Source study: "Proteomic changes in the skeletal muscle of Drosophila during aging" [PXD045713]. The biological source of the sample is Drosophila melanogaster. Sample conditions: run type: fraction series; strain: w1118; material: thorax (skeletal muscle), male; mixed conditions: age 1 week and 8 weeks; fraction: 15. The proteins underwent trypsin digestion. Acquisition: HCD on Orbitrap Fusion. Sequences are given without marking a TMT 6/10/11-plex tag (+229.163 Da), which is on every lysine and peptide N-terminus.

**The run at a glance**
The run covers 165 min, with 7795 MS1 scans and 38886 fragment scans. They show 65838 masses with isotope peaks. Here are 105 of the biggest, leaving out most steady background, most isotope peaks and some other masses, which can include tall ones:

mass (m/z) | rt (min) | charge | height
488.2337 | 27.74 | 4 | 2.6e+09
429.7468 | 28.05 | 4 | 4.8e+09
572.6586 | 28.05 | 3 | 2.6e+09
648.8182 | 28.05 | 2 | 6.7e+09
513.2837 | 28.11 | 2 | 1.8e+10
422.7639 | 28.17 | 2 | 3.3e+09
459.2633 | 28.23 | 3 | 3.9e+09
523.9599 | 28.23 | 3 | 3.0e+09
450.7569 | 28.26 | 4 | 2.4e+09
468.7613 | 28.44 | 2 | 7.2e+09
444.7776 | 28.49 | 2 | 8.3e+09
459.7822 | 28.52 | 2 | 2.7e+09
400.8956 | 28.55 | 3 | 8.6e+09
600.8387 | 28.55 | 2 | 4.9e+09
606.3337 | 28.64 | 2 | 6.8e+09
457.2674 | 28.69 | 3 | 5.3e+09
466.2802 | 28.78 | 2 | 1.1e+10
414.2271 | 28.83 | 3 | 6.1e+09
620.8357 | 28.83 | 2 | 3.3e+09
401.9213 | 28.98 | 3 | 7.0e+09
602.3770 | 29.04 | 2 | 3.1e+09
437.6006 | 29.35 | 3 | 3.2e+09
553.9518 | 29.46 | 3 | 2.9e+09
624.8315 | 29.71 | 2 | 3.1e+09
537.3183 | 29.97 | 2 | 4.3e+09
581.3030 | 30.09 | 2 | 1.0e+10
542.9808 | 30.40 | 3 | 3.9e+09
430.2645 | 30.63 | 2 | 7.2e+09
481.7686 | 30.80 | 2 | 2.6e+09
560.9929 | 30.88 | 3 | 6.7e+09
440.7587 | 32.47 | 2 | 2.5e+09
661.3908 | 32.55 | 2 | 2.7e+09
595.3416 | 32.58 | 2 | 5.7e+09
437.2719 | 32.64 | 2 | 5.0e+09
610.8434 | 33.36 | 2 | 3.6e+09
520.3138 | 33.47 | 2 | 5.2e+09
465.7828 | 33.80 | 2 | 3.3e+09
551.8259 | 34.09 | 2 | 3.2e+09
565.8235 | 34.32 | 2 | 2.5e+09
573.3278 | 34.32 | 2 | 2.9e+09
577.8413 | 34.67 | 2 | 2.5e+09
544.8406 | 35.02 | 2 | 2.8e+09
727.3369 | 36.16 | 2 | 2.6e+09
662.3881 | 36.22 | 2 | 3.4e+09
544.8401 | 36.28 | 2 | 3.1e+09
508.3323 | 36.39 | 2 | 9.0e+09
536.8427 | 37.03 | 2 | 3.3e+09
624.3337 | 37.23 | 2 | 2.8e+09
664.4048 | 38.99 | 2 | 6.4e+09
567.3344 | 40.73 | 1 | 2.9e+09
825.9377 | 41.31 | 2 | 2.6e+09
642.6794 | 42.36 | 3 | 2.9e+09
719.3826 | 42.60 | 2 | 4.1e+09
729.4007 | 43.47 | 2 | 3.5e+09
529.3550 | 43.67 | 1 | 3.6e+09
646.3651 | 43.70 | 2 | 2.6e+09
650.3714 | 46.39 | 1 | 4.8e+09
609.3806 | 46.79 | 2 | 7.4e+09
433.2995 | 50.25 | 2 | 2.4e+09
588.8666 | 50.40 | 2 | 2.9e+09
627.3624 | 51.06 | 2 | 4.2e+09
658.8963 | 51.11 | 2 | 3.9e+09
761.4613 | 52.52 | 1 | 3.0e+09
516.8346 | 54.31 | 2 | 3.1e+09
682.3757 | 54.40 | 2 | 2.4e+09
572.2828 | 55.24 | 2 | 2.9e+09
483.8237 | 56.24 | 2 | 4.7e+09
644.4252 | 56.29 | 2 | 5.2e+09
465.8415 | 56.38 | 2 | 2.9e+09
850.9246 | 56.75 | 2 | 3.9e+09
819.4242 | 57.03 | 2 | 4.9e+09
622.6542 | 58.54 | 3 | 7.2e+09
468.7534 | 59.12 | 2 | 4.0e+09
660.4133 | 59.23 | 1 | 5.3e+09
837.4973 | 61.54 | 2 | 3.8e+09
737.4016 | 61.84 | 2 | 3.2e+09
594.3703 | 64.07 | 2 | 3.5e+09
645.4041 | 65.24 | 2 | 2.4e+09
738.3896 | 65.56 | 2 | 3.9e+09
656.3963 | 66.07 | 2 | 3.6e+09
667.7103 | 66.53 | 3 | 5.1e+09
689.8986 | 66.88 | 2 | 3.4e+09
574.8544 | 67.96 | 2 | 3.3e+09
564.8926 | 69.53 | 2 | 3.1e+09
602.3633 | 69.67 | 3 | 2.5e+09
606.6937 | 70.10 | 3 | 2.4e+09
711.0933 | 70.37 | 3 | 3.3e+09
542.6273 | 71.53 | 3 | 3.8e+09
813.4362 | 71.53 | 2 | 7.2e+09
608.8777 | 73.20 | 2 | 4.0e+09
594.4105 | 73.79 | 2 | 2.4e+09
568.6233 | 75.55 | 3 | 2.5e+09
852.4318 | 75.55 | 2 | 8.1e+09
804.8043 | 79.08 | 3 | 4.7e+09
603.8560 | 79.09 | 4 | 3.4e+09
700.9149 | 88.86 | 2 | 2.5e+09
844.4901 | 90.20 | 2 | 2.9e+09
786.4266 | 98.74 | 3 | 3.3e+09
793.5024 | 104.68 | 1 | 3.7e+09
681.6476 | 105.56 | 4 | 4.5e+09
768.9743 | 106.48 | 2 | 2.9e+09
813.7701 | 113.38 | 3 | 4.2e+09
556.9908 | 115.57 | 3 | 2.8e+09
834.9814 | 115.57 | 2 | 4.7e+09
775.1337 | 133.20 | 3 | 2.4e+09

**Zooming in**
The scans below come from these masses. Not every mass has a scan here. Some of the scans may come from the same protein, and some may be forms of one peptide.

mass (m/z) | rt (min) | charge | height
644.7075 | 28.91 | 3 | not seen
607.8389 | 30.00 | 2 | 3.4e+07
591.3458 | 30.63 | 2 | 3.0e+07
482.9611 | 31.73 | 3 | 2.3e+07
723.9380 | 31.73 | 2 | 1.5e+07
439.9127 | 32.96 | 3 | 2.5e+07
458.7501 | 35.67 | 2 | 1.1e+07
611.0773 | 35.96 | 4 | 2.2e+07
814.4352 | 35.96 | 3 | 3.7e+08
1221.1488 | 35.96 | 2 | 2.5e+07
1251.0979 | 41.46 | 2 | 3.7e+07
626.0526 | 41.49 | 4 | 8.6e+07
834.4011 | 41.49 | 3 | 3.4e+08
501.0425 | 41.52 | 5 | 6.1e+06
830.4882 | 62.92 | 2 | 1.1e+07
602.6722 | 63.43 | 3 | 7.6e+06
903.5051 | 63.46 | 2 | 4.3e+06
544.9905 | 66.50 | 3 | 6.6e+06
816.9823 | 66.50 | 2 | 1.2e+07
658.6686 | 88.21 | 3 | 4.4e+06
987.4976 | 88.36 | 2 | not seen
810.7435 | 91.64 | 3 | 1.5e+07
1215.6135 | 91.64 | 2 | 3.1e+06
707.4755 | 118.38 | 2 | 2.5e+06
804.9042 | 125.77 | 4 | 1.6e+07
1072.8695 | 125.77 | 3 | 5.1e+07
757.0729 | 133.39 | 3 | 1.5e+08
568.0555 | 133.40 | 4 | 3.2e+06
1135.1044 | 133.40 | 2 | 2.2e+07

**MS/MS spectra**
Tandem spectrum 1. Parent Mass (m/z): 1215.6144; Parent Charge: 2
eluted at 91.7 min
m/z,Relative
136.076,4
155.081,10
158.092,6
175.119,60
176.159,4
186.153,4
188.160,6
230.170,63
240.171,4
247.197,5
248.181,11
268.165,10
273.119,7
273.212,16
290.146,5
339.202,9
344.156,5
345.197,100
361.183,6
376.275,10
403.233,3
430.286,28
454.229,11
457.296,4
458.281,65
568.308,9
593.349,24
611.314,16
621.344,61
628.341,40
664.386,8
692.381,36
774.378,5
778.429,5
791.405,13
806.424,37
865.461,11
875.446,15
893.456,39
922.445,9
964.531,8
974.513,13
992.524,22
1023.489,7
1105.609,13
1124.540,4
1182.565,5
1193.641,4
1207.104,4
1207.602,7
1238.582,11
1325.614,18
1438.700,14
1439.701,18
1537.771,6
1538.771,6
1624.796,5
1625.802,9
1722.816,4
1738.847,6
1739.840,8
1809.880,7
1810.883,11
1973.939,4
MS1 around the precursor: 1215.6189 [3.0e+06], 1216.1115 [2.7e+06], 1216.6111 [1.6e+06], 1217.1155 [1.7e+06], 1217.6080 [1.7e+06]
Peptide call: DLYANSVLSGGTTMYPGIADR 99%
Source protein: Actin, indirect flight muscle (Act88F, P83967)
What each peak is: 136.08 -> imm. Y; 155.08 -> int PG; 158.09 -> y1-NH3; 175.12 -> y1; 230.17 -> intact tag; 268.17 -> int PGI; 273.12 -> y2-NH3; 290.15 -> y2; 339.20 -> int PGIA; 344.16 -> y3-NH3; 345.20 -> b1; 361.18 -> y3; 430.29 -> a2; 454.23 -> int PGIAD; 458.28 -> b2; 593.35 -> a3; 611.31 -> y6-NH3; 621.34 -> b3; 628.34 -> y6; 664.39 -> a4; 692.38 -> b4; 774.38 -> y7-NH3; 778.43 -> a5; 791.41 -> y7; 806.42 -> b5; 865.46 -> a6; 875.45 -> b6-H2O; 893.46 -> b6; 922.45 -> y8; 964.53 -> a7; 974.51 -> b7-H2O; 992.52 -> b7; 1023.49 -> y9; 1105.61 -> b8; 1124.54 -> y10; 1207.10 -> precursor-NH3²⁺; 1207.60 -> precursor-NH3²⁺ M+1; 1238.58 -> y12; 1325.61 -> y13; 1438.70 -> y14; 1439.70 -> y14 M+1; 1537.77 -> y15; 1538.77 -> y15 M+1; 1624.80 -> y16; 1625.80 -> y16 M+1; 1738.85 -> y17; 1739.84 -> y17 M+1; 1809.88 -> y18; 1810.88 -> y18 M+1

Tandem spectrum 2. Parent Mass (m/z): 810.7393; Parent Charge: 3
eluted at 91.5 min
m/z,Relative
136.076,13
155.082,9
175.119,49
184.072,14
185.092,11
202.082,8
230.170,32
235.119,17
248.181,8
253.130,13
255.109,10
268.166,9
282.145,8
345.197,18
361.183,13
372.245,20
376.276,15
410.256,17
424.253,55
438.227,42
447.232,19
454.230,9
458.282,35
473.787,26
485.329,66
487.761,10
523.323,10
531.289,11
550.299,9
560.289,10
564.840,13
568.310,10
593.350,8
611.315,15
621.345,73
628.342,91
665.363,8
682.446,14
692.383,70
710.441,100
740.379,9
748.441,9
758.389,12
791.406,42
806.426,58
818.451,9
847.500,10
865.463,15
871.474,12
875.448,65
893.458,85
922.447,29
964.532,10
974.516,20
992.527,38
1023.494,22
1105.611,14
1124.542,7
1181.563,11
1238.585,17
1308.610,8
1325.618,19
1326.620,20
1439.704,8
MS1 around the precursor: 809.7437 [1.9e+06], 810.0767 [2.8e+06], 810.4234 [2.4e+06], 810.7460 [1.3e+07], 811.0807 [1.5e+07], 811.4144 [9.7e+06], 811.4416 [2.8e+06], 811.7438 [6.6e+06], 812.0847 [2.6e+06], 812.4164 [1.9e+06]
The same neutral mass as scan 1, in a different charge state and at about the same time. Shared peaks include that scan's y3, y6, y7, y8, y9, y10, y12 and y13.
Peptide call: DLYANSVLSGGTTMYPGIADR 90%
Source protein: Actin, indirect flight muscle (Act88F, P83967)
What each peak is: 136.08 -> imm. Y; 155.08 -> int PG; 175.12 -> y1; 184.07 -> int NS-H2O; 202.08 -> int NS; 230.17 -> intact tag; 268.17 -> int PGI; 345.20 -> b1; 361.18 -> y3; 454.23 -> int PGIAD; 458.28 -> b2; 531.29 -> y5; 593.35 -> a3; 611.32 -> y6-NH3; 621.35 -> b3; 628.34 -> y6; 692.38 -> b4; 791.41 -> y7; 806.43 -> b5; 865.46 -> a6; 875.45 -> b6-H2O; 893.46 -> b6; 922.45 -> y8; 964.53 -> a7; 974.52 -> b7-H2O; 992.53 -> b7; 1023.49 -> y9; 1105.61 -> b8; 1124.54 -> y10; 1181.56 -> y11; 1238.59 -> y12; 1325.62 -> y13; 1326.62 -> y13 M+1

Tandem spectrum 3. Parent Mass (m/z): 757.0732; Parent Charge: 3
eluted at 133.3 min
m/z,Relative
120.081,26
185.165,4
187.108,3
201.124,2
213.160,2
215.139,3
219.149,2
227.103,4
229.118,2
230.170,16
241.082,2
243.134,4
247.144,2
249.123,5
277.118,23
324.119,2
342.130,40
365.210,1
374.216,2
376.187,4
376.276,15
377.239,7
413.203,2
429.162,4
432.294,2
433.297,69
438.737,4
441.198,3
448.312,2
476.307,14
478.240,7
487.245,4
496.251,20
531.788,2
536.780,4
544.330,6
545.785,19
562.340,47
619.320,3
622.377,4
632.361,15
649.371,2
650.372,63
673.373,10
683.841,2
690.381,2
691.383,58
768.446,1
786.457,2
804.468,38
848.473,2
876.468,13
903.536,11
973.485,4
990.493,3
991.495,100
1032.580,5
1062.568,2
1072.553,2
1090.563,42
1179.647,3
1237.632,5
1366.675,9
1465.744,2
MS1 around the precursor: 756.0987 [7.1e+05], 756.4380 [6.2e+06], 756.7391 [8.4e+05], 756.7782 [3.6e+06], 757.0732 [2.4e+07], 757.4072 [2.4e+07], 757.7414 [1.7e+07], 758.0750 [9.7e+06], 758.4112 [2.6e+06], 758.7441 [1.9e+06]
Peptide call: FVSSPEDVFEVIEEGK 99%
Source protein: Kinesin heavy chain (Khc, P17210)
What each peak is: 120.08 -> imm. F; 185.17 -> int VI-CO; 187.11 -> int VS; 201.12 -> int EV-CO; 213.16 -> int VI; 215.14 -> int IE-CO; 219.15 -> int VF-CO; 227.10 -> int PE; 229.12 -> int EV; 230.17 -> intact tag; 243.13 -> int IE; 247.14 -> int VF; 249.12 -> int FE-CO; 277.12 -> int FE; 324.12 -> int PED-H2O; 342.13 -> int PED; 376.19 -> int VFE; 376.28 -> y1; 377.24 -> b1; 429.16 -> int SPED; 433.30 -> y2; 441.20 -> int PEDV; 448.31 -> a2; 476.31 -> b2; 544.33 -> y3-H2O; 562.34 -> y3; 622.38 -> a4; 632.36 -> b4-H2O; 650.37 -> b4; 673.37 -> y4-H2O; 691.38 -> y4; 786.46 -> y5-H2O; 804.47 -> y5; 848.47 -> a6; 876.47 -> b6; 903.54 -> y6; 973.49 -> b7-H2O; 991.50 -> b7; 1032.58 -> y7; 1062.57 -> a8; 1072.55 -> b8-H2O; 1090.56 -> b8; 1179.65 -> y8; 1237.63 -> b9; 1366.68 -> b10; 1465.74 -> b11

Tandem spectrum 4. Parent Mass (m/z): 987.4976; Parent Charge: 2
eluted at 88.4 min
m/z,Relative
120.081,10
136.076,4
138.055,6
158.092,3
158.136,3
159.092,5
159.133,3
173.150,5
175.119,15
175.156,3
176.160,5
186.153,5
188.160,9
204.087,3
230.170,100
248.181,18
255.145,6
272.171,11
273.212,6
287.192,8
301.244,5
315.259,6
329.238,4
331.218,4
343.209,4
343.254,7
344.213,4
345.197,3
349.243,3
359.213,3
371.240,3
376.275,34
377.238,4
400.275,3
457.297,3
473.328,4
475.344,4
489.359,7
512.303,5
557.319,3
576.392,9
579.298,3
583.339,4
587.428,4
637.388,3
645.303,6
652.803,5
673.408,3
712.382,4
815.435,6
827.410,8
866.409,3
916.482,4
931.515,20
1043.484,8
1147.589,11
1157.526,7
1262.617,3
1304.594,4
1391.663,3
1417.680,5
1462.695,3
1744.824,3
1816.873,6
Peptide call: GPQAEDTDNFLWVPR 99%
Source protein: Golgi to ER traffic protein 4 homolog (CG9853, Q9VN19)
What each peak is: 120.08 -> imm. F; 158.09 -> y1-NH3; 159.09 -> imm. W; 175.12 -> y1; 230.17 -> intact tag; 255.15 -> y2-NH3; 272.17 -> y2; 287.19 -> b1; 371.24 -> y3; 512.30 -> b3; 557.32 -> y4; 583.34 -> b4; 712.38 -> b5; 827.41 -> b6; 931.52 -> y7; 1043.48 -> b8; 1147.59 -> y9; 1157.53 -> b9; 1262.62 -> y10; 1304.59 -> b10; 1391.66 -> y11; 1417.68 -> b11; 1462.70 -> y12

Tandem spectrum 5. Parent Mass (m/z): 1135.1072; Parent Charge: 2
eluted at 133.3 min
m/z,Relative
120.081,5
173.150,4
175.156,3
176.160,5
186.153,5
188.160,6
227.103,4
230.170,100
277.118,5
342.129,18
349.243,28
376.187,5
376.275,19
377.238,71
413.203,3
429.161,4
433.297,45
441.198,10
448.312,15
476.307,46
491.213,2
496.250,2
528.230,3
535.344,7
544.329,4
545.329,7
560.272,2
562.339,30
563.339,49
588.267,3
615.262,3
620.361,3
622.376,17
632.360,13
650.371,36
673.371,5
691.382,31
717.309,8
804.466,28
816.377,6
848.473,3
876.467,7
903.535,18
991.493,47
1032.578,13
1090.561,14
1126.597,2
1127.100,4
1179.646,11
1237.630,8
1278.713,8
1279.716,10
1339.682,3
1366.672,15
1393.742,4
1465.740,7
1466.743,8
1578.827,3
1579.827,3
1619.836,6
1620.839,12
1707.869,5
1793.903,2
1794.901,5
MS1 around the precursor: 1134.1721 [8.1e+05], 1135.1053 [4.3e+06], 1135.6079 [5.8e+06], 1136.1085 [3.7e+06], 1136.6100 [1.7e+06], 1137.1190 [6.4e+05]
Same neutral mass as scan 3, at another charge and at about the same time. Shared peaks include scan 3's y1, y2, y3, y4, y5, y6, y7 and y8.
Peptide call: FVSSPEDVFEVIEEGK 99%
Source protein: Kinesin heavy chain (Khc, P17210)
What each peak is: 120.08 -> imm. F; 227.10 -> int PE; 230.17 -> intact tag; 277.12 -> int FE; 342.13 -> int PED; 349.24 -> a1; 376.19 -> int VFE; 376.28 -> y1; 377.24 -> b1; 429.16 -> int SPED; 433.30 -> y2; 441.20 -> int PEDV; 448.31 -> a2; 476.31 -> b2; 491.21 -> int EDVF; 535.34 -> a3; 544.33 -> y3-H2O; 545.33 -> b3-H2O; 562.34 -> y3; 563.34 -> b3; 588.27 -> int PEDVF; 622.38 -> a4; 632.36 -> b4-H2O; 650.37 -> b4; 673.37 -> y4-H2O; 691.38 -> y4; 717.31 -> int PEDVFE; 804.47 -> y5; 848.47 -> a6; 876.47 -> b6; 903.54 -> y6; 991.49 -> b7; 1032.58 -> y7; 1090.56 -> b8; 1126.60 -> precursor-NH3²⁺; 1127.10 -> precursor-NH3²⁺ M+1; 1179.65 -> y8; 1237.63 -> b9; 1278.71 -> y9; 1279.72 -> y9 M+1; 1366.67 -> b10; 1393.74 -> y10; 1465.74 -> b11; 1466.74 -> b11 M+1; 1578.83 -> b12; 1579.83 -> b12 M+1; 1619.84 -> y12; 1707.87 -> b13; 1793.90 -> y14; 1794.90 -> y14 M+1

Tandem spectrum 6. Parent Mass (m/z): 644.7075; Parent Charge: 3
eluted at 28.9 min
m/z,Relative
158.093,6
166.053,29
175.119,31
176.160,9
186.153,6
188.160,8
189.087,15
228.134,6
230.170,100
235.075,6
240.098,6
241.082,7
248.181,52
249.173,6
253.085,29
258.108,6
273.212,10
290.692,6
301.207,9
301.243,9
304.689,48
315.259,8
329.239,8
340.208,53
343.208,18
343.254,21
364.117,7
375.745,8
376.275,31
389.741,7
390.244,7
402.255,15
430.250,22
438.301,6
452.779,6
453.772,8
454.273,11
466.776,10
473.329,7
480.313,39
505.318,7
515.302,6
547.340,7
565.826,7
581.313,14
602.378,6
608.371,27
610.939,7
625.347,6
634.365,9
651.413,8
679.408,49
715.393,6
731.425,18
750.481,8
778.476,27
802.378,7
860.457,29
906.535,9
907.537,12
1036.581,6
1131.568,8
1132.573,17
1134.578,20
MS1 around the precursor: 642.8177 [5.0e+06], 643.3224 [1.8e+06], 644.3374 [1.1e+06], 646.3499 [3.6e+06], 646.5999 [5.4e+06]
Peptide call: KSEEPTAPSGNK 90%
Source protein: Heterochromatin protein 1 (Su(var)205, P05205)
What each peak is: 230.17 -> intact tag; 376.28 -> y1; 402.26 -> b3²⁺; 466.78 -> b4²⁺; 515.30 -> b5²⁺; 547.34 -> y3; 565.83 -> b6²⁺; 634.37 -> y4; 731.43 -> y5

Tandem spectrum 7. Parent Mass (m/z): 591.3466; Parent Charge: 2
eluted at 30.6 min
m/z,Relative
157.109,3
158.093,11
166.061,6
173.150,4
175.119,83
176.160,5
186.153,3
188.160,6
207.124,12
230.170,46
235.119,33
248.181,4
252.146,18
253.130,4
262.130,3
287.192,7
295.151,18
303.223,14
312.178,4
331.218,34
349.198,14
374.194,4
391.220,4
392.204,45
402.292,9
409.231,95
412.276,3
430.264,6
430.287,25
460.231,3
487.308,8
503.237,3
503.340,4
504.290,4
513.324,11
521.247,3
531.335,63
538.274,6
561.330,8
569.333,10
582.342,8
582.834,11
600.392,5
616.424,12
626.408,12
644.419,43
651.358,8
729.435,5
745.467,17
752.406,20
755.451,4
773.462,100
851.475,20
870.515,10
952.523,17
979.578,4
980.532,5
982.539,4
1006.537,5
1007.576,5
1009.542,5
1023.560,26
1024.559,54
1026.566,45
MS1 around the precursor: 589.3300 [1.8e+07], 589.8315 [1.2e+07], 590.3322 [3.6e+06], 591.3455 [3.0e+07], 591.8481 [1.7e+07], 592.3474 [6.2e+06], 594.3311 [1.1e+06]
Peptide call: TVTIEPHR 99%
Source protein: rRNA 2'-O-methyltransferase fibrillarin (Fib, Q9W1V3)
What each peak is: 157.11 -> y1-H2O; 158.09 -> y1-NH3; 175.12 -> y1; 207.12 -> int PH-CO; 230.17 -> intact tag; 235.12 -> int PH; 295.15 -> y2-NH3; 303.22 -> a1; 312.18 -> y2; 331.22 -> b1; 391.22 -> y3-H2O; 392.20 -> y3-NH3; 402.29 -> a2; 409.23 -> y3; 412.28 -> b2-H2O; 430.29 -> b2; 503.34 -> a3; 504.29 -> b7²⁺; 513.32 -> b3-H2O; 521.25 -> y4-NH3; 531.34 -> b3; 538.27 -> y4; 582.34 -> precursor-H2O²⁺; 582.83 -> precursor-NH3²⁺; 616.42 -> a4; 626.41 -> b4-H2O; 644.42 -> b4; 651.36 -> y5; 745.47 -> a5; 752.41 -> y6; 755.45 -> b5-H2O; 773.46 -> b5; 851.48 -> y7; 870.52 -> b6; 979.58 -> a7; 1007.58 -> b7

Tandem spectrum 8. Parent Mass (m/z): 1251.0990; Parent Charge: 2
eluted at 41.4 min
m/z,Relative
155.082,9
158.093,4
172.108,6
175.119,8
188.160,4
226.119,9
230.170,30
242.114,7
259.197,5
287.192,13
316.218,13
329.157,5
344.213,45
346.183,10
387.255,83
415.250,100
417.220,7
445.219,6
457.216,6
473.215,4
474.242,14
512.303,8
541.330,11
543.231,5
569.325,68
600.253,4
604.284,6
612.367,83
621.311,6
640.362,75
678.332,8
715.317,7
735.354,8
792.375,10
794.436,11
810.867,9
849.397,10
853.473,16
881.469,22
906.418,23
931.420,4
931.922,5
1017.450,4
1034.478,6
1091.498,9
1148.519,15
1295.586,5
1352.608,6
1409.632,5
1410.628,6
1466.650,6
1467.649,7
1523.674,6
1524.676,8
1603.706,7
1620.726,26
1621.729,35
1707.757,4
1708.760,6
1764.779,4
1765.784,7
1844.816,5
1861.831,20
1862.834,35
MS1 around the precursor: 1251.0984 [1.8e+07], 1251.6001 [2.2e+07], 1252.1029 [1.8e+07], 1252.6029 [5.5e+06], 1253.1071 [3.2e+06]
Peptide call: GGAPGAPGSPGGGGFGGQGGGGGFGAGGGR 99%
Source protein: Cuticular protein 47Ef, isoform C (Cpr47Ef, A1Z8H7)
What each peak is: 155.08 -> int PG; 158.09 -> y1-NH3; 175.12 -> y1; 226.12 -> int GAP; 230.17 -> intact tag; 242.11 -> int PGS; 259.20 -> a1; 287.19 -> b1; 316.22 -> a2; 329.16 -> y4-NH3; 344.21 -> b2; 346.18 -> y4; 387.26 -> a3; 415.25 -> b3; 417.22 -> y5; 457.22 -> y6-NH3; 473.22 -> int PGGGGF; 474.24 -> y6; 512.30 -> b4; 541.33 -> a5; 569.33 -> b5; 604.28 -> y7-NH3; 612.37 -> a6; 621.31 -> y7; 640.36 -> b6; 678.33 -> y8; 735.35 -> y9; 792.38 -> y10; 794.44 -> b8; 810.87 -> y21²⁺; 849.40 -> y11; 853.47 -> a9; 881.47 -> b9; 906.42 -> y12; 931.42 -> y24²⁺; 931.92 -> y24²⁺ M+1; 1017.45 -> y13-NH3; 1034.48 -> y13; 1091.50 -> y14; 1148.52 -> y15; 1295.59 -> y16; 1352.61 -> y17; 1409.63 -> y18; 1410.63 -> y18 M+1; 1466.65 -> y19; 1467.65 -> y19 M+1; 1523.67 -> y20; 1524.68 -> y20 M+1; 1603.71 -> y21-NH3; 1620.73 -> y21; 1621.73 -> y21 M+1; 1707.76 -> y22; 1708.76 -> y22 M+1; 1764.78 -> y23; 1765.78 -> y23 M+1; 1844.82 -> y24-NH3; 1861.83 -> y24; 1862.83 -> y24 M+1

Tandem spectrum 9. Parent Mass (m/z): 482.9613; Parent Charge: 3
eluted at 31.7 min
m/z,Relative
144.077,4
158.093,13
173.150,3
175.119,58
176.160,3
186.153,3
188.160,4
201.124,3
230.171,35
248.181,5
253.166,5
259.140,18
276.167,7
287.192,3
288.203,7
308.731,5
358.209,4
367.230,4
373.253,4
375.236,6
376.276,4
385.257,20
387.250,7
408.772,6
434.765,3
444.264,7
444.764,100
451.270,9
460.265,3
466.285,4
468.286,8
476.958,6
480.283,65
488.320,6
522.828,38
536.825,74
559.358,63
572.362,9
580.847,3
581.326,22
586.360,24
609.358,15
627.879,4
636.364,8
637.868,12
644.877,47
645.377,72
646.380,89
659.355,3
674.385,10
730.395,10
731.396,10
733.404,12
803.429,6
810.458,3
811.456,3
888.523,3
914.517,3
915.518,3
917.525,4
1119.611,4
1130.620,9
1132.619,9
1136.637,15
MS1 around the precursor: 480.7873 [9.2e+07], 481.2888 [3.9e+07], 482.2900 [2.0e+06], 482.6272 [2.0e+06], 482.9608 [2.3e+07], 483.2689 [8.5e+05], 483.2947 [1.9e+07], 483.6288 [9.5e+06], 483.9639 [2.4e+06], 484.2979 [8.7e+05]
Peptide call: GKEDALVTR 99%
Source protein: rRNA 2'-O-methyltransferase fibrillarin (Fib, Q9W1V3)
What each peak is: 158.09 -> y1-NH3; 175.12 -> y1; 201.12 -> int VT; 230.17 -> intact tag; 259.14 -> y2-NH3; 276.17 -> y2; 287.19 -> b1; 358.21 -> y3-NH3; 375.24 -> y3; 387.25 -> b3²⁺; 444.76 -> b4²⁺; 476.96 -> precursor-H2O³⁺; 480.28 -> b5²⁺; 488.32 -> y4; 536.83 -> b6²⁺; 559.36 -> y5; 580.85 -> y8²⁺; 586.36 -> b7²⁺; 627.88 -> b8-H2O²⁺; 674.39 -> y6; 803.43 -> y7; 888.52 -> b4

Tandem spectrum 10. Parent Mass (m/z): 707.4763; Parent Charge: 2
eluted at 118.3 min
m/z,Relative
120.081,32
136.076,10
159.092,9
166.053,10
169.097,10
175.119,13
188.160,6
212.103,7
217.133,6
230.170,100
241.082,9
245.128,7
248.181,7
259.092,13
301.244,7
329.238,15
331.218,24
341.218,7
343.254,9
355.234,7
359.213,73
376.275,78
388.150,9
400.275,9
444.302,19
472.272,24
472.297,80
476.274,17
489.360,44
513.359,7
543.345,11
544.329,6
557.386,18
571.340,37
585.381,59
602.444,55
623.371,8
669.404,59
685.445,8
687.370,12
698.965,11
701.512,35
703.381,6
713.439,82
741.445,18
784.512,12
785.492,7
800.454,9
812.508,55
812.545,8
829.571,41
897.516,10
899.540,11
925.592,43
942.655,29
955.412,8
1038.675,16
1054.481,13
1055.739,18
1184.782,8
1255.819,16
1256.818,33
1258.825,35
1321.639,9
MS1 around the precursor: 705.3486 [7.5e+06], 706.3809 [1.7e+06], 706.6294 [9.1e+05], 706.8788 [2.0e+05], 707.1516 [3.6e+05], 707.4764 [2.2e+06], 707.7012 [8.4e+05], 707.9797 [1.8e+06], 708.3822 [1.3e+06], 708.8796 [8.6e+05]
Peptide call: ELIQVLLK 99%
Source protein: Protein purity of essence (poe, Q9VLT5)
What each peak is: 230.17 -> intact tag; 331.22 -> a1; 341.22 -> int IQV; 355.23 -> int LIQ; 359.21 -> b1; 376.28 -> y1; 444.30 -> a2; 472.30 -> b2; 489.36 -> y2; 557.39 -> a3; 585.38 -> b3; 602.44 -> y3; 685.45 -> a4; 698.97 -> precursor-NH3²⁺; 701.51 -> y4; 713.44 -> b4; 784.51 -> a5; 812.51 -> b5; 812.55 -> y5-NH3; 829.57 -> y5; 925.59 -> b6; 942.66 -> y6; 1038.68 -> b7; 1055.74 -> y7

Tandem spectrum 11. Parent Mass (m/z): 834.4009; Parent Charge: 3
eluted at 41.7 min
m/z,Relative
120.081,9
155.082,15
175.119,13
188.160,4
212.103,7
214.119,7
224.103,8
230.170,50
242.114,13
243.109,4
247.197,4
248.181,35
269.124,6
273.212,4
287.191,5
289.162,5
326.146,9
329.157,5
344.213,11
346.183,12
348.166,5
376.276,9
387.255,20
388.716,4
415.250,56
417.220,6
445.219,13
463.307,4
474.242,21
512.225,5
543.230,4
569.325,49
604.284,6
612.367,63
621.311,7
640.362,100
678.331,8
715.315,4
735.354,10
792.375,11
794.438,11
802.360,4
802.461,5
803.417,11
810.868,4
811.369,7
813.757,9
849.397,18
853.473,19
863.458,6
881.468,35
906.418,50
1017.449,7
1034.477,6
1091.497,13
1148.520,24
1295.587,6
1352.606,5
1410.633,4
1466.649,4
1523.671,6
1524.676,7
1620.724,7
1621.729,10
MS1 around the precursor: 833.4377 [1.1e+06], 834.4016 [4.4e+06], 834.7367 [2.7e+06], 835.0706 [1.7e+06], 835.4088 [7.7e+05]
Same neutral mass as scan 8, in a different charge state and at about the same time. The peaks in common include that scan's y14, y15, y16, y17, y19, y20, y21 and y21²⁺.
Peptide call: GGAPGAPGSPGGGGFGGQGGGGGFGAGGGR 99%
Source protein: Cuticular protein 47Ef, isoform C (Cpr47Ef, A1Z8H7)
What each peak is: 120.08 -> imm. F; 155.08 -> int PG; 175.12 -> y1; 212.10 -> int PGG; 224.10 -> int PGS-H2O; 230.17 -> intact tag; 242.11 -> int PGS; 243.11 -> int GGQ; 269.12 -> int PGGG; 287.19 -> b1; 289.16 -> y3; 326.15 -> int PGGGG; 329.16 -> y4-NH3; 344.21 -> b2; 346.18 -> y4; 387.26 -> a3; 415.25 -> b3; 417.22 -> y5; 474.24 -> y6; 569.33 -> b5; 604.28 -> y7-NH3; 612.37 -> a6; 621.31 -> y7; 640.36 -> b6; 678.33 -> y8; 735.35 -> y9; 792.38 -> y10; 794.44 -> b8; 802.36 -> y21-NH3²⁺; 810.87 -> y21²⁺; 811.37 -> y21²⁺ M+1; 849.40 -> y11; 853.47 -> a9; 863.46 -> b9-H2O; 881.47 -> b9; 906.42 -> y12; 1017.45 -> y13-NH3; 1034.48 -> y13; 1091.50 -> y14; 1148.52 -> y15; 1295.59 -> y16; 1352.61 -> y17; 1466.65 -> y19; 1523.67 -> y20; 1524.68 -> y20 M+1; 1620.72 -> y21; 1621.73 -> y21 M+1

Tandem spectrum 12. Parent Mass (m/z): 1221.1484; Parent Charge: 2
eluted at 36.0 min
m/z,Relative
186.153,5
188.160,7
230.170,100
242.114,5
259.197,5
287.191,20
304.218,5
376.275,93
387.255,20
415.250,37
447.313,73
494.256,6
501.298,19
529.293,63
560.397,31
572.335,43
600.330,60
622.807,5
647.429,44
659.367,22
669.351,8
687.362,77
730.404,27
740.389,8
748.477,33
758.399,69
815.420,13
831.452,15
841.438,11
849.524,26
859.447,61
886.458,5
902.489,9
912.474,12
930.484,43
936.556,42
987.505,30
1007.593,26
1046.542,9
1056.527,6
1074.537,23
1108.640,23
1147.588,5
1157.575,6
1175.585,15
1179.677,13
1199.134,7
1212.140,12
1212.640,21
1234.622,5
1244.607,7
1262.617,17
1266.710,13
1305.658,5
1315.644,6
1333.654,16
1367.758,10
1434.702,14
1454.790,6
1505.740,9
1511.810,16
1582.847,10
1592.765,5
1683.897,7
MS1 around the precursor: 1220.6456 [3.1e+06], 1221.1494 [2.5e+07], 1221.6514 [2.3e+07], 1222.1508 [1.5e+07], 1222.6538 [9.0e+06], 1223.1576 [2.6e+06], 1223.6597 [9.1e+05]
Peptide call: GQNASATAGSTSATASTTSLAK 99%
Source protein: Mitochondrial proton/calcium exchanger protein (Letm1, P91927)
What each peak is: 230.17 -> intact tag; 259.20 -> a1; 287.19 -> b1; 376.28 -> y1; 387.26 -> a2; 415.25 -> b2; 447.31 -> y2; 501.30 -> a3; 529.29 -> b3; 560.40 -> y3; 572.34 -> a4; 600.33 -> b4; 647.43 -> y4; 659.37 -> a5; 669.35 -> b5-H2O; 687.36 -> b5; 730.40 -> a6; 740.39 -> b6-H2O; 748.48 -> y5; 758.40 -> b6; 831.45 -> a7; 841.44 -> b7-H2O; 849.52 -> y6; 859.45 -> b7; 902.49 -> a8; 912.47 -> b8-H2O; 930.48 -> b8; 936.56 -> y7; 987.51 -> b9; 1007.59 -> y8; 1046.54 -> a10; 1056.53 -> b10-H2O; 1074.54 -> b10; 1108.64 -> y9; 1147.59 -> a11; 1157.58 -> b11-H2O; 1175.59 -> b11; 1179.68 -> y10; 1212.14 -> precursor-H2O²⁺; 1212.64 -> precursor-NH3²⁺; 1234.62 -> a12; 1244.61 -> b12-H2O; 1262.62 -> b12; 1266.71 -> y11; 1305.66 -> a13; 1315.64 -> b13-H2O; 1333.65 -> b13; 1367.76 -> y12; 1434.70 -> b14; 1454.79 -> y13; 1505.74 -> b15; 1511.81 -> y14; 1582.85 -> y15; 1592.77 -> b16; 1683.90 -> y16

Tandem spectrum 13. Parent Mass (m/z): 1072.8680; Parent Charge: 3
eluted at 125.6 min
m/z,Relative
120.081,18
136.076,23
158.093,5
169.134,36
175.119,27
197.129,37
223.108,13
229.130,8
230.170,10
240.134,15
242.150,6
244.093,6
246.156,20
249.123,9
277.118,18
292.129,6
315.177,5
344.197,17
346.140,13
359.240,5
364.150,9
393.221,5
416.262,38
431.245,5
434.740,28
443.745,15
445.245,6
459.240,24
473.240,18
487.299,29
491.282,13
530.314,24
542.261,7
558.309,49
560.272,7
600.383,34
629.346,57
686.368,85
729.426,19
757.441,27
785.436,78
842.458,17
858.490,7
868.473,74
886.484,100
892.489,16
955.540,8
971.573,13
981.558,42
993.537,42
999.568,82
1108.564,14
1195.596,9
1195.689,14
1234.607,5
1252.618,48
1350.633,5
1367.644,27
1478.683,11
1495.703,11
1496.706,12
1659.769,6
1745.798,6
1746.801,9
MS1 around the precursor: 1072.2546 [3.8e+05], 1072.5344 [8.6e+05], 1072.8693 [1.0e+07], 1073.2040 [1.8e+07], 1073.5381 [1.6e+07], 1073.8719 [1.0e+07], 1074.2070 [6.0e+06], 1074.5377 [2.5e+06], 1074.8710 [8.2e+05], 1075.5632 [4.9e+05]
Peptide call: DNVAGVTLPVFESYQDGSDTYELAGLAR 99%
Source protein: V-type proton ATPase subunit D 1 (Vha36-1, Q9V7D2)
What each peak is: 120.08 -> imm. F; 136.08 -> imm. Y; 158.09 -> y1-NH3; 169.13 -> int PV-CO; 175.12 -> y1; 197.13 -> int PV; 229.13 -> y2-NH3; 230.17 -> intact tag; 242.15 -> int LAG; 244.09 -> int QD; 246.16 -> y2; 249.12 -> int FE-CO; 277.12 -> int FE; 292.13 -> int YQ; 344.20 -> int PVF; 346.14 -> int FES-H2O; 359.24 -> y3; 364.15 -> int FES; 416.26 -> y4; 431.25 -> a2; 459.24 -> b2; 473.24 -> int PVFE; 487.30 -> y5; 530.31 -> a3; 558.31 -> b3; 560.27 -> int PVFES; 600.38 -> y6; 629.35 -> b4; 686.37 -> b5; 729.43 -> y7; 757.44 -> a6; 785.44 -> b6; 858.49 -> a7; 868.47 -> b7-H2O; 886.48 -> b7; 892.49 -> y8; 971.57 -> a8; 981.56 -> b8-H2O; 993.54 -> y9; 999.57 -> b8; 1108.56 -> y10; 1195.60 -> y11; 1195.69 -> b10; 1234.61 -> y12-H2O; 1252.62 -> y12; 1367.64 -> y13; 1478.68 -> y14-NH3; 1495.70 -> y14; 1496.71 -> y14 M+1; 1745.80 -> y16; 1746.80 -> y16 M+1

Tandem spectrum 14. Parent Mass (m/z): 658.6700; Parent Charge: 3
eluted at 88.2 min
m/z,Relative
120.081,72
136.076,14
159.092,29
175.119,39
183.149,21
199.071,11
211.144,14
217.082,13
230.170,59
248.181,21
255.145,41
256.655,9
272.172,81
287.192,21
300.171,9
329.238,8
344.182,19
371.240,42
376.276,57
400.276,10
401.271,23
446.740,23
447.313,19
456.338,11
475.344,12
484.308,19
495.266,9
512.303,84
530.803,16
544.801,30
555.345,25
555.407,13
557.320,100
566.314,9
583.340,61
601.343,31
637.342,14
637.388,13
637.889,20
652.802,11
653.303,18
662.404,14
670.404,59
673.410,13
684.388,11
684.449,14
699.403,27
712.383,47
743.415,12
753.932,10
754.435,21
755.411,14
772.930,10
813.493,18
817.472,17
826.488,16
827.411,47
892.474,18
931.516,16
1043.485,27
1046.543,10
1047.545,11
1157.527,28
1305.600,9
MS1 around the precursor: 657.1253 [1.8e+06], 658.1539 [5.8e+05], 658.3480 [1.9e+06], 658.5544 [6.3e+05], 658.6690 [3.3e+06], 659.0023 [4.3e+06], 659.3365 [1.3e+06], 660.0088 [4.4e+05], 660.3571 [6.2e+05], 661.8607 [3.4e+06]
The same neutral mass as scan 4, in a different charge state and at about the same time. Recurring here: scan 4's b6, b8, b9, y1, y2, y3, y4 and y7.
Peptide call: GPQAEDTDNFLWVPR 99%
Source protein: Golgi to ER traffic protein 4 homolog (CG9853, Q9VN19)
What each peak is: 120.08 -> imm. F; 159.09 -> imm. W; 175.12 -> y1; 199.07 -> int DT-H2O; 217.08 -> int DT; 230.17 -> intact tag; 255.15 -> y2-NH3; 272.17 -> y2; 287.19 -> b1; 300.17 -> int LW; 371.24 -> y3; 484.31 -> a3; 512.30 -> b3; 555.35 -> a4; 557.32 -> y4; 566.31 -> b4-NH3; 583.34 -> b4; 670.40 -> y5; 684.39 -> a5; 712.38 -> b5; 817.47 -> y6; 827.41 -> b6; 931.52 -> y7; 1043.49 -> b8; 1046.54 -> y8; 1047.55 -> y8 M+1; 1157.53 -> b9

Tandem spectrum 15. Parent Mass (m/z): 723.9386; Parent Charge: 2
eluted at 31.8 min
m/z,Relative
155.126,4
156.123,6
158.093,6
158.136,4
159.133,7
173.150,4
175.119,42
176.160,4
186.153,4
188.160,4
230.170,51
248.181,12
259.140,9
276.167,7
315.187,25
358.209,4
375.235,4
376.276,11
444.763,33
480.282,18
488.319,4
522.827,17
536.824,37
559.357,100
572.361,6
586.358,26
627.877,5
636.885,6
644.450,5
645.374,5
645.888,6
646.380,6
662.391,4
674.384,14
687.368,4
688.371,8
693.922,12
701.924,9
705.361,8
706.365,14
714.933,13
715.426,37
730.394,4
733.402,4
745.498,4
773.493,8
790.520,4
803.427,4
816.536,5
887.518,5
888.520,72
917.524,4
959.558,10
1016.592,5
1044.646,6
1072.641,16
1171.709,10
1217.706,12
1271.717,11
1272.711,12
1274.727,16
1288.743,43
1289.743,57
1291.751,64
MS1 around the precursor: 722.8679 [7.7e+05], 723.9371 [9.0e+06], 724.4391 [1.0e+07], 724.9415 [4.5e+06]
The same neutral mass as scan 9, at another charge and at about the same time. Recurring here: that scan's b7²⁺, y1, y2, y3, y4, y5, y6 and y7.
Peptide call: GKEDALVTR 99%
Source protein: rRNA 2'-O-methyltransferase fibrillarin (Fib, Q9W1V3)
What each peak is: 158.09 -> y1-NH3; 175.12 -> y1; 230.17 -> intact tag; 259.14 -> y2-NH3; 276.17 -> y2; 358.21 -> y3-NH3; 375.24 -> y3; 444.76 -> b4²⁺; 480.28 -> b5²⁺; 488.32 -> y4; 536.82 -> b6²⁺; 559.36 -> y5; 586.36 -> b7²⁺; 627.88 -> b8-H2O²⁺; 636.89 -> b8²⁺; 644.45 -> b2; 674.38 -> y6; 714.93 -> precursor-H2O²⁺; 715.43 -> precursor-NH3²⁺; 745.50 -> a3; 773.49 -> b3; 803.43 -> y7; 888.52 -> b4; 959.56 -> b5; 1044.65 -> a6; 1072.64 -> b6; 1171.71 -> b7

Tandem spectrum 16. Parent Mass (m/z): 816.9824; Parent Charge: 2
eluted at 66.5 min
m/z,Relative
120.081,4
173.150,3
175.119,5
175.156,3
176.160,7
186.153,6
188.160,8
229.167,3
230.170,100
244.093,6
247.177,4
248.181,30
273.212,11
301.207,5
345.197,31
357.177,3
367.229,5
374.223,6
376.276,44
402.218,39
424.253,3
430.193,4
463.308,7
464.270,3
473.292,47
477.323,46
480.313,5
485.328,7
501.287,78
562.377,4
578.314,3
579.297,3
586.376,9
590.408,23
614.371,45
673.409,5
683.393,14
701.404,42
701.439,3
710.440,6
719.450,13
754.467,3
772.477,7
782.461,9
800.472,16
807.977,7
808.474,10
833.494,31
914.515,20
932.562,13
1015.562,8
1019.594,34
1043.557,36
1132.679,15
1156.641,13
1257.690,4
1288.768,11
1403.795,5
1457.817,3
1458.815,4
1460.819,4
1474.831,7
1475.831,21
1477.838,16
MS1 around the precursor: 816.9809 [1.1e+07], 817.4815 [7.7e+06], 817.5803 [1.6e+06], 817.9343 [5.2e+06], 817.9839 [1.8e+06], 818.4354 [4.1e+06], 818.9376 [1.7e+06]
Peptide call: DGVISVNEITK 99%
Source protein: Mitochondrial proton/calcium exchanger protein (Letm1, P91927)
What each peak is: 230.17 -> intact tag; 244.09 -> int NE; 345.20 -> b1; 357.18 -> int NEI; 374.22 -> a2; 376.28 -> y1; 402.22 -> b2; 430.19 -> int SVNE; 473.29 -> a3; 477.32 -> y2; 501.29 -> b3; 586.38 -> a4; 590.41 -> y3; 614.37 -> b4; 673.41 -> a5; 683.39 -> b5-H2O; 701.40 -> b5; 701.44 -> y4-H2O; 719.45 -> y4; 772.48 -> a6; 782.46 -> b6-H2O; 800.47 -> b6; 807.98 -> precursor-H2O²⁺; 808.47 -> precursor-NH3²⁺; 833.49 -> y5; 914.52 -> b7; 932.56 -> y6; 1015.56 -> a8; 1019.59 -> y7; 1043.56 -> b8; 1132.68 -> y8; 1156.64 -> b9; 1257.69 -> b10; 1288.77 -> y10

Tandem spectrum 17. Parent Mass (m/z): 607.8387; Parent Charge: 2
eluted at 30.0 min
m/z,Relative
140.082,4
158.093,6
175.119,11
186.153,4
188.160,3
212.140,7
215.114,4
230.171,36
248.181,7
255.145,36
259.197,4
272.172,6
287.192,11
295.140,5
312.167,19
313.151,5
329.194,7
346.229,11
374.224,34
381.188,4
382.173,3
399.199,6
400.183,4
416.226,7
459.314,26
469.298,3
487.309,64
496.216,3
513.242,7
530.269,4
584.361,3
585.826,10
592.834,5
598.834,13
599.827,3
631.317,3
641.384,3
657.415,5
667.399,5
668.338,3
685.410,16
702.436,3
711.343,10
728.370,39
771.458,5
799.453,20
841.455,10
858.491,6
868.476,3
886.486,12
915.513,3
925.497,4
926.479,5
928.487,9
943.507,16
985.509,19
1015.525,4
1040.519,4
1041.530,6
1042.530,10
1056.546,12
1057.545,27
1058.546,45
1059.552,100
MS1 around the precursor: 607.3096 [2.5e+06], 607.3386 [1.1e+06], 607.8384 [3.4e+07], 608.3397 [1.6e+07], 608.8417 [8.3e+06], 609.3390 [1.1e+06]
Peptide call: GSLPTNSGPR 99%
Source protein: Isoform P of Serine/threonine-protein kinase Doa (Doa, P49762-4) (or a close relative)
What each peak is: 158.09 -> y1-NH3; 175.12 -> y1; 230.17 -> intact tag; 255.15 -> y2-NH3; 259.20 -> a1; 272.17 -> y2; 287.19 -> b1; 295.14 -> int PTN-H2O; 312.17 -> y3-NH3; 313.15 -> int PTN; 329.19 -> y3; 346.23 -> a2; 374.22 -> b2; 399.20 -> y4-NH3; 400.18 -> int PTNS; 416.23 -> y4; 459.31 -> a3; 469.30 -> b3-H2O; 487.31 -> b3; 513.24 -> y5-NH3; 530.27 -> y5; 584.36 -> b4; 598.83 -> precursor-H2O²⁺; 631.32 -> y6; 657.42 -> a5; 667.40 -> b5-H2O; 685.41 -> b5; 711.34 -> y7-NH3; 728.37 -> y7; 771.46 -> a6; 799.45 -> b6; 841.46 -> y8; 858.49 -> a7; 868.48 -> b7-H2O; 886.49 -> b7; 915.51 -> a8; 925.50 -> b8-H2O; 926.48 -> b8-NH3; 928.49 -> y9; 943.51 -> b8

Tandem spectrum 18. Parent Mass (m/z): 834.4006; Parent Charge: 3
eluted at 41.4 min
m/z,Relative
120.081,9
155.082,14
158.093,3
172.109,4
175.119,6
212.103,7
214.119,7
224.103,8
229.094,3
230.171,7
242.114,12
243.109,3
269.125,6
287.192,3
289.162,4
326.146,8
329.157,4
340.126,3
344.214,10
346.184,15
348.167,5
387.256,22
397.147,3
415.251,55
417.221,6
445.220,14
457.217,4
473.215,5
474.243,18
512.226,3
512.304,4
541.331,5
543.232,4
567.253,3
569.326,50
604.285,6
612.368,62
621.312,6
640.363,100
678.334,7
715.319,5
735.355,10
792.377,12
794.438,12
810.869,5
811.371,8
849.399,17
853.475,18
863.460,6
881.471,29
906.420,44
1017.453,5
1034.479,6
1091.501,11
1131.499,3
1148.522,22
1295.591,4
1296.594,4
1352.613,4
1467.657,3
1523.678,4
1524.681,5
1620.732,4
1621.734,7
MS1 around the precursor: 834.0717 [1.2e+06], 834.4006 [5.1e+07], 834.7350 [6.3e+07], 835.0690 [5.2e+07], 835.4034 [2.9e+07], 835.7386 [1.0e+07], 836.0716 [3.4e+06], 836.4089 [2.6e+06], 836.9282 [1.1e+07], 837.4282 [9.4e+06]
Same precursor as scan 11 and at about the same time. The peaks in common include scan 11's y13, y14, y15, y16, y17, y20, y21 and y21²⁺.
Peptide call: GGAPGAPGSPGGGGFGGQGGGGGFGAGGGR 99%
Source protein: Cuticular protein 47Ef, isoform C (Cpr47Ef, A1Z8H7)
What each peak is: 120.08 -> imm. F; 155.08 -> int PG; 158.09 -> y1-NH3; 175.12 -> y1; 212.10 -> int PGG; 224.10 -> int PGS-H2O; 229.09 -> int GGGG; 230.17 -> intact tag; 242.11 -> int PGS; 243.11 -> int GGQ; 269.13 -> int PGGG; 287.19 -> b1; 289.16 -> y3; 326.15 -> int PGGGG; 329.16 -> y4-NH3; 344.21 -> b2; 346.18 -> y4; 387.26 -> a3; 415.25 -> b3; 417.22 -> y5; 457.22 -> y6-NH3; 473.22 -> int PGGGGF; 474.24 -> y6; 512.30 -> b4; 541.33 -> a5; 569.33 -> b5; 604.29 -> y7-NH3; 612.37 -> a6; 621.31 -> y7; 640.36 -> b6; 678.33 -> y8; 735.36 -> y9; 792.38 -> y10; 794.44 -> b8; 810.87 -> y21²⁺; 811.37 -> y21²⁺ M+1; 849.40 -> y11; 853.48 -> a9; 863.46 -> b9-H2O; 881.47 -> b9; 906.42 -> y12; 1017.45 -> y13-NH3; 1034.48 -> y13; 1091.50 -> y14; 1131.50 -> y15-NH3; 1148.52 -> y15; 1295.59 -> y16; 1296.59 -> y16 M+1; 1352.61 -> y17; 1523.68 -> y20; 1524.68 -> y20 M+1; 1620.73 -> y21; 1621.73 -> y21 M+1

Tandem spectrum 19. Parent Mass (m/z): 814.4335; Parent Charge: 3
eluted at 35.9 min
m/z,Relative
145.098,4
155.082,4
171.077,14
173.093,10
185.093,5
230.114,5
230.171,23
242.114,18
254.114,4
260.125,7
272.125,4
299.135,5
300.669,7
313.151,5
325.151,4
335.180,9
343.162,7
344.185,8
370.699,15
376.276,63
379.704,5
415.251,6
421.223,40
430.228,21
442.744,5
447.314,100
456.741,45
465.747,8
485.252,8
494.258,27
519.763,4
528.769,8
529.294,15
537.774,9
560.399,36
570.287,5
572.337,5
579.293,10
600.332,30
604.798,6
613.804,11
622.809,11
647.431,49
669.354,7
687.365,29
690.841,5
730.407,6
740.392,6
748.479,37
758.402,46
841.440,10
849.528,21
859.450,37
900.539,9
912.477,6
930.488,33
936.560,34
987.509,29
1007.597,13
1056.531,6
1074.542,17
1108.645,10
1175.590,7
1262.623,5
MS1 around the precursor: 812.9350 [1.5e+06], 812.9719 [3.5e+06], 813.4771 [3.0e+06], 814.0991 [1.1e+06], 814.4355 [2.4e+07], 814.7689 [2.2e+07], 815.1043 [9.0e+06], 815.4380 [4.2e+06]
The same neutral mass as scan 12, at another charge and at about the same time. Recurring here: that scan's y2, y3, y4, y5, y6, y7, y8 and y9.
Peptide call: GQNASATAGSTSATASTTSLAK 99%
Source protein: Mitochondrial proton/calcium exchanger protein (Letm1, P91927)
What each peak is: 145.10 -> int AT-CO; 155.08 -> int AT-H2O; 173.09 -> int AT; 230.11 -> int ASA; 230.17 -> intact tag; 242.11 -> int SAT-H2O; 260.13 -> int SAT; 376.28 -> y1; 415.25 -> b2; 447.31 -> y2; 529.29 -> b3; 560.40 -> y3; 572.34 -> a4; 600.33 -> b4; 647.43 -> y4; 669.35 -> b5-H2O; 687.37 -> b5; 730.41 -> a6; 740.39 -> b6-H2O; 748.48 -> y5; 758.40 -> b6; 841.44 -> b7-H2O; 849.53 -> y6; 859.45 -> b7; 912.48 -> b8-H2O; 930.49 -> b8; 936.56 -> y7; 987.51 -> b9; 1007.60 -> y8; 1056.53 -> b10-H2O; 1074.54 -> b10; 1108.65 -> y9; 1175.59 -> b11; 1262.62 -> b12

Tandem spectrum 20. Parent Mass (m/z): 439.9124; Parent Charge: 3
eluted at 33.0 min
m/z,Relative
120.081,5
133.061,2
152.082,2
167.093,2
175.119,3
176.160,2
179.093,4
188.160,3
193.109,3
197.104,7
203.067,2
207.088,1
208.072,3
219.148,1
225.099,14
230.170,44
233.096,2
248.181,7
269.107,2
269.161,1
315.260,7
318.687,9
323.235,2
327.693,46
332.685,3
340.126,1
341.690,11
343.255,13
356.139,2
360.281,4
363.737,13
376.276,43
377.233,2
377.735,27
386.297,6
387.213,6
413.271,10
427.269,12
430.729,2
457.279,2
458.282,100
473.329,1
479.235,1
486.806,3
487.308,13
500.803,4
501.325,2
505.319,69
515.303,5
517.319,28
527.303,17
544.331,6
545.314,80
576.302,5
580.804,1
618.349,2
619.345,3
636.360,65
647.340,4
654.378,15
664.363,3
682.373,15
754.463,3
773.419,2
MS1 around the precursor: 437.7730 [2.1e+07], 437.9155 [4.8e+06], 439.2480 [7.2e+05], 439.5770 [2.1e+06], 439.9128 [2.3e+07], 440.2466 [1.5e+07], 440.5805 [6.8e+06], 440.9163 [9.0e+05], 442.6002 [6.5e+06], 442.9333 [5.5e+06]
Peptide call: LDSHMEK 99%
Source protein: Zinc finger protein indra (indra, Q8IRH5)
What each peak is: 197.10 -> int SH-CO; 203.07 -> int DS; 207.09 -> int SH-H2O; 225.10 -> int SH; 230.17 -> intact tag; 269.11 -> int HM; 315.26 -> a1; 318.69 -> y3²⁺; 332.69 -> b4-H2O²⁺; 340.13 -> int DSH; 341.69 -> b4²⁺; 343.26 -> b1; 356.14 -> int SHM; 376.28 -> y1; 387.21 -> y4²⁺; 430.73 -> y5²⁺; 458.28 -> b2; 479.24 -> y6-H2O²⁺; 487.31 -> y2-H2O; 505.32 -> y2; 517.32 -> a3; 527.30 -> b3-H2O; 545.31 -> b3; 618.35 -> y3-H2O; 636.36 -> y3; 654.38 -> a4; 664.36 -> b4-H2O; 682.37 -> b4; 773.42 -> y4

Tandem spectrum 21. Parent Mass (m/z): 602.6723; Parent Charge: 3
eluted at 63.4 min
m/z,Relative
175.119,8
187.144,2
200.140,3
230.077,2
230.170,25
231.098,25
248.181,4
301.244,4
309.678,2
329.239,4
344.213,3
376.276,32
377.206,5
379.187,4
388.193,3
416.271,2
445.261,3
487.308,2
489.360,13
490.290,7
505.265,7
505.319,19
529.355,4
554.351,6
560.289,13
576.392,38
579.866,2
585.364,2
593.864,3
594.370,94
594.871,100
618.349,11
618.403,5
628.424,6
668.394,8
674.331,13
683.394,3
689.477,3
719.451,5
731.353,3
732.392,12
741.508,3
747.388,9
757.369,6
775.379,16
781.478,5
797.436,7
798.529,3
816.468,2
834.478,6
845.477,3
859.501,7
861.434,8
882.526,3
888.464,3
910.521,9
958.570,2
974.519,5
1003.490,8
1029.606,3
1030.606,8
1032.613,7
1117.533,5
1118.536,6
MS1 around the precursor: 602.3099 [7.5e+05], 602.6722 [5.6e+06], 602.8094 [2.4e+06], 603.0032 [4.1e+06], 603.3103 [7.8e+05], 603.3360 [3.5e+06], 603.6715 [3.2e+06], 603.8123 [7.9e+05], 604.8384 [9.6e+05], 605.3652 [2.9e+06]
Peptide call: NTDNTLDNISLK 99%
Source protein: Multidrug resistance protein 5, isoform E (Mrp5, A0A0B4KGI0)
What each peak is: 230.17 -> intact tag; 344.21 -> b1; 376.28 -> y1; 445.26 -> b2; 489.36 -> y2; 560.29 -> b3; 576.39 -> y3; 674.33 -> b4; 689.48 -> y4; 757.37 -> b5-H2O; 775.38 -> b5; 888.46 -> b6; 1003.49 -> b7; 1117.53 -> b8; 1118.54 -> b8 M+1
Looks chimeric with: M(+15.99)LQENIDTLEK (3+, m/z 603.33): 490.29 -> b2; 505.32 -> y2; 618.35 -> b3; 618.40 -> y3; 719.45 -> y4; 747.39 -> b4; 834.48 -> y5; 861.43 -> b5; 974.52 -> b6

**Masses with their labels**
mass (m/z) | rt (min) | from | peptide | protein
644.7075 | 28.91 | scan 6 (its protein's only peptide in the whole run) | KSEEPTAPSGNK | Su(var)205 (rests on one peptide)
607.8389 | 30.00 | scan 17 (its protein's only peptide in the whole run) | GSLPTNSGPR | Doa (or a close relative) (rests on one peptide)
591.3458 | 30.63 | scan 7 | TVTIEPHR | Fib
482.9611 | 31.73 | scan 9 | GKEDALVTR | Fib
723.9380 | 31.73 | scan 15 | GKEDALVTR | Fib
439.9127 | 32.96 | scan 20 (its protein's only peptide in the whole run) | LDSHMEK | indra (rests on one peptide)
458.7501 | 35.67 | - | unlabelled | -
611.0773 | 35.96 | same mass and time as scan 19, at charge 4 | GQNASATAGSTSATASTTSLAK | Letm1
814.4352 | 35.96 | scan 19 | GQNASATAGSTSATASTTSLAK | Letm1
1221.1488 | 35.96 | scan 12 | GQNASATAGSTSATASTTSLAK | Letm1
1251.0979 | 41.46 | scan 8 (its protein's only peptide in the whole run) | GGAPGAPGSPGGGGFGGQGGGGGFGAGGGR | Cpr47Ef (rests on one peptide)
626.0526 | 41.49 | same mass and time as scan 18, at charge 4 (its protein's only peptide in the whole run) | GGAPGAPGSPGGGGFGGQGGGGGFGAGGGR | Cpr47Ef (rests on one peptide)
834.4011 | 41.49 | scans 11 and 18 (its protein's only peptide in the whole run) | GGAPGAPGSPGGGGFGGQGGGGGFGAGGGR | Cpr47Ef (rests on one peptide)
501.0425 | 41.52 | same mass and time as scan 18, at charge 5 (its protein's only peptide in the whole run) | GGAPGAPGSPGGGGFGGQGGGGGFGAGGGR | Cpr47Ef (rests on one peptide)
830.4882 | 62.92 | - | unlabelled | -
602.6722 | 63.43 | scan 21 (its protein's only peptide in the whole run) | NTDNTLDNISLK | Mrp5 (rests on one peptide)
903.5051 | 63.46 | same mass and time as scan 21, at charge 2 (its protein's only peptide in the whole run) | NTDNTLDNISLK | Mrp5 (rests on one peptide)
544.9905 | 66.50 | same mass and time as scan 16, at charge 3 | DGVISVNEITK | Letm1
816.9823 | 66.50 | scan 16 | DGVISVNEITK | Letm1
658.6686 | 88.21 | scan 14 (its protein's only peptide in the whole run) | GPQAEDTDNFLWVPR | CG9853 (rests on one peptide)
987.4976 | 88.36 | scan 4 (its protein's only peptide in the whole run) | GPQAEDTDNFLWVPR | CG9853 (rests on one peptide)
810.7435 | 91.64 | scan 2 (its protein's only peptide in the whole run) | DLYANSVLSGGTTMYPGIADR | Act88F (rests on one peptide)
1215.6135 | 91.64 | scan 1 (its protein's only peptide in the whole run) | DLYANSVLSGGTTMYPGIADR | Act88F (rests on one peptide)
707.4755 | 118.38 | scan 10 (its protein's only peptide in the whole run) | ELIQVLLK | poe (rests on one peptide)
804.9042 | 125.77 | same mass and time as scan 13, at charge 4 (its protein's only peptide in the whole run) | DNVAGVTLPVFESYQDGSDTYELAGLAR | Vha36-1 (rests on one peptide)
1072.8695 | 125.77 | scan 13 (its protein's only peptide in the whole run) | DNVAGVTLPVFESYQDGSDTYELAGLAR | Vha36-1 (rests on one peptide)
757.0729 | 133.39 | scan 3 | FVSSPEDVFEVIEEGK | Khc
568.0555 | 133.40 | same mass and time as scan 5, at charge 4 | FVSSPEDVFEVIEEGK | Khc
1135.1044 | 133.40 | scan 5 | FVSSPEDVFEVIEEGK | Khc

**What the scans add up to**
- Scans 7, 9 and 15: 2 peptides of rRNA 2'-O-methyltransferase fibrillarin (Fib, Q9W1V3). These scans cover residues 110-117 and 126-134 of its 344 residues.
- Scans 12, 16 and 19: 2 peptides of Mitochondrial proton/calcium exchanger protein (Letm1, P91927). These scans cover residues 147-168 and 704-714 of its 1013 residues.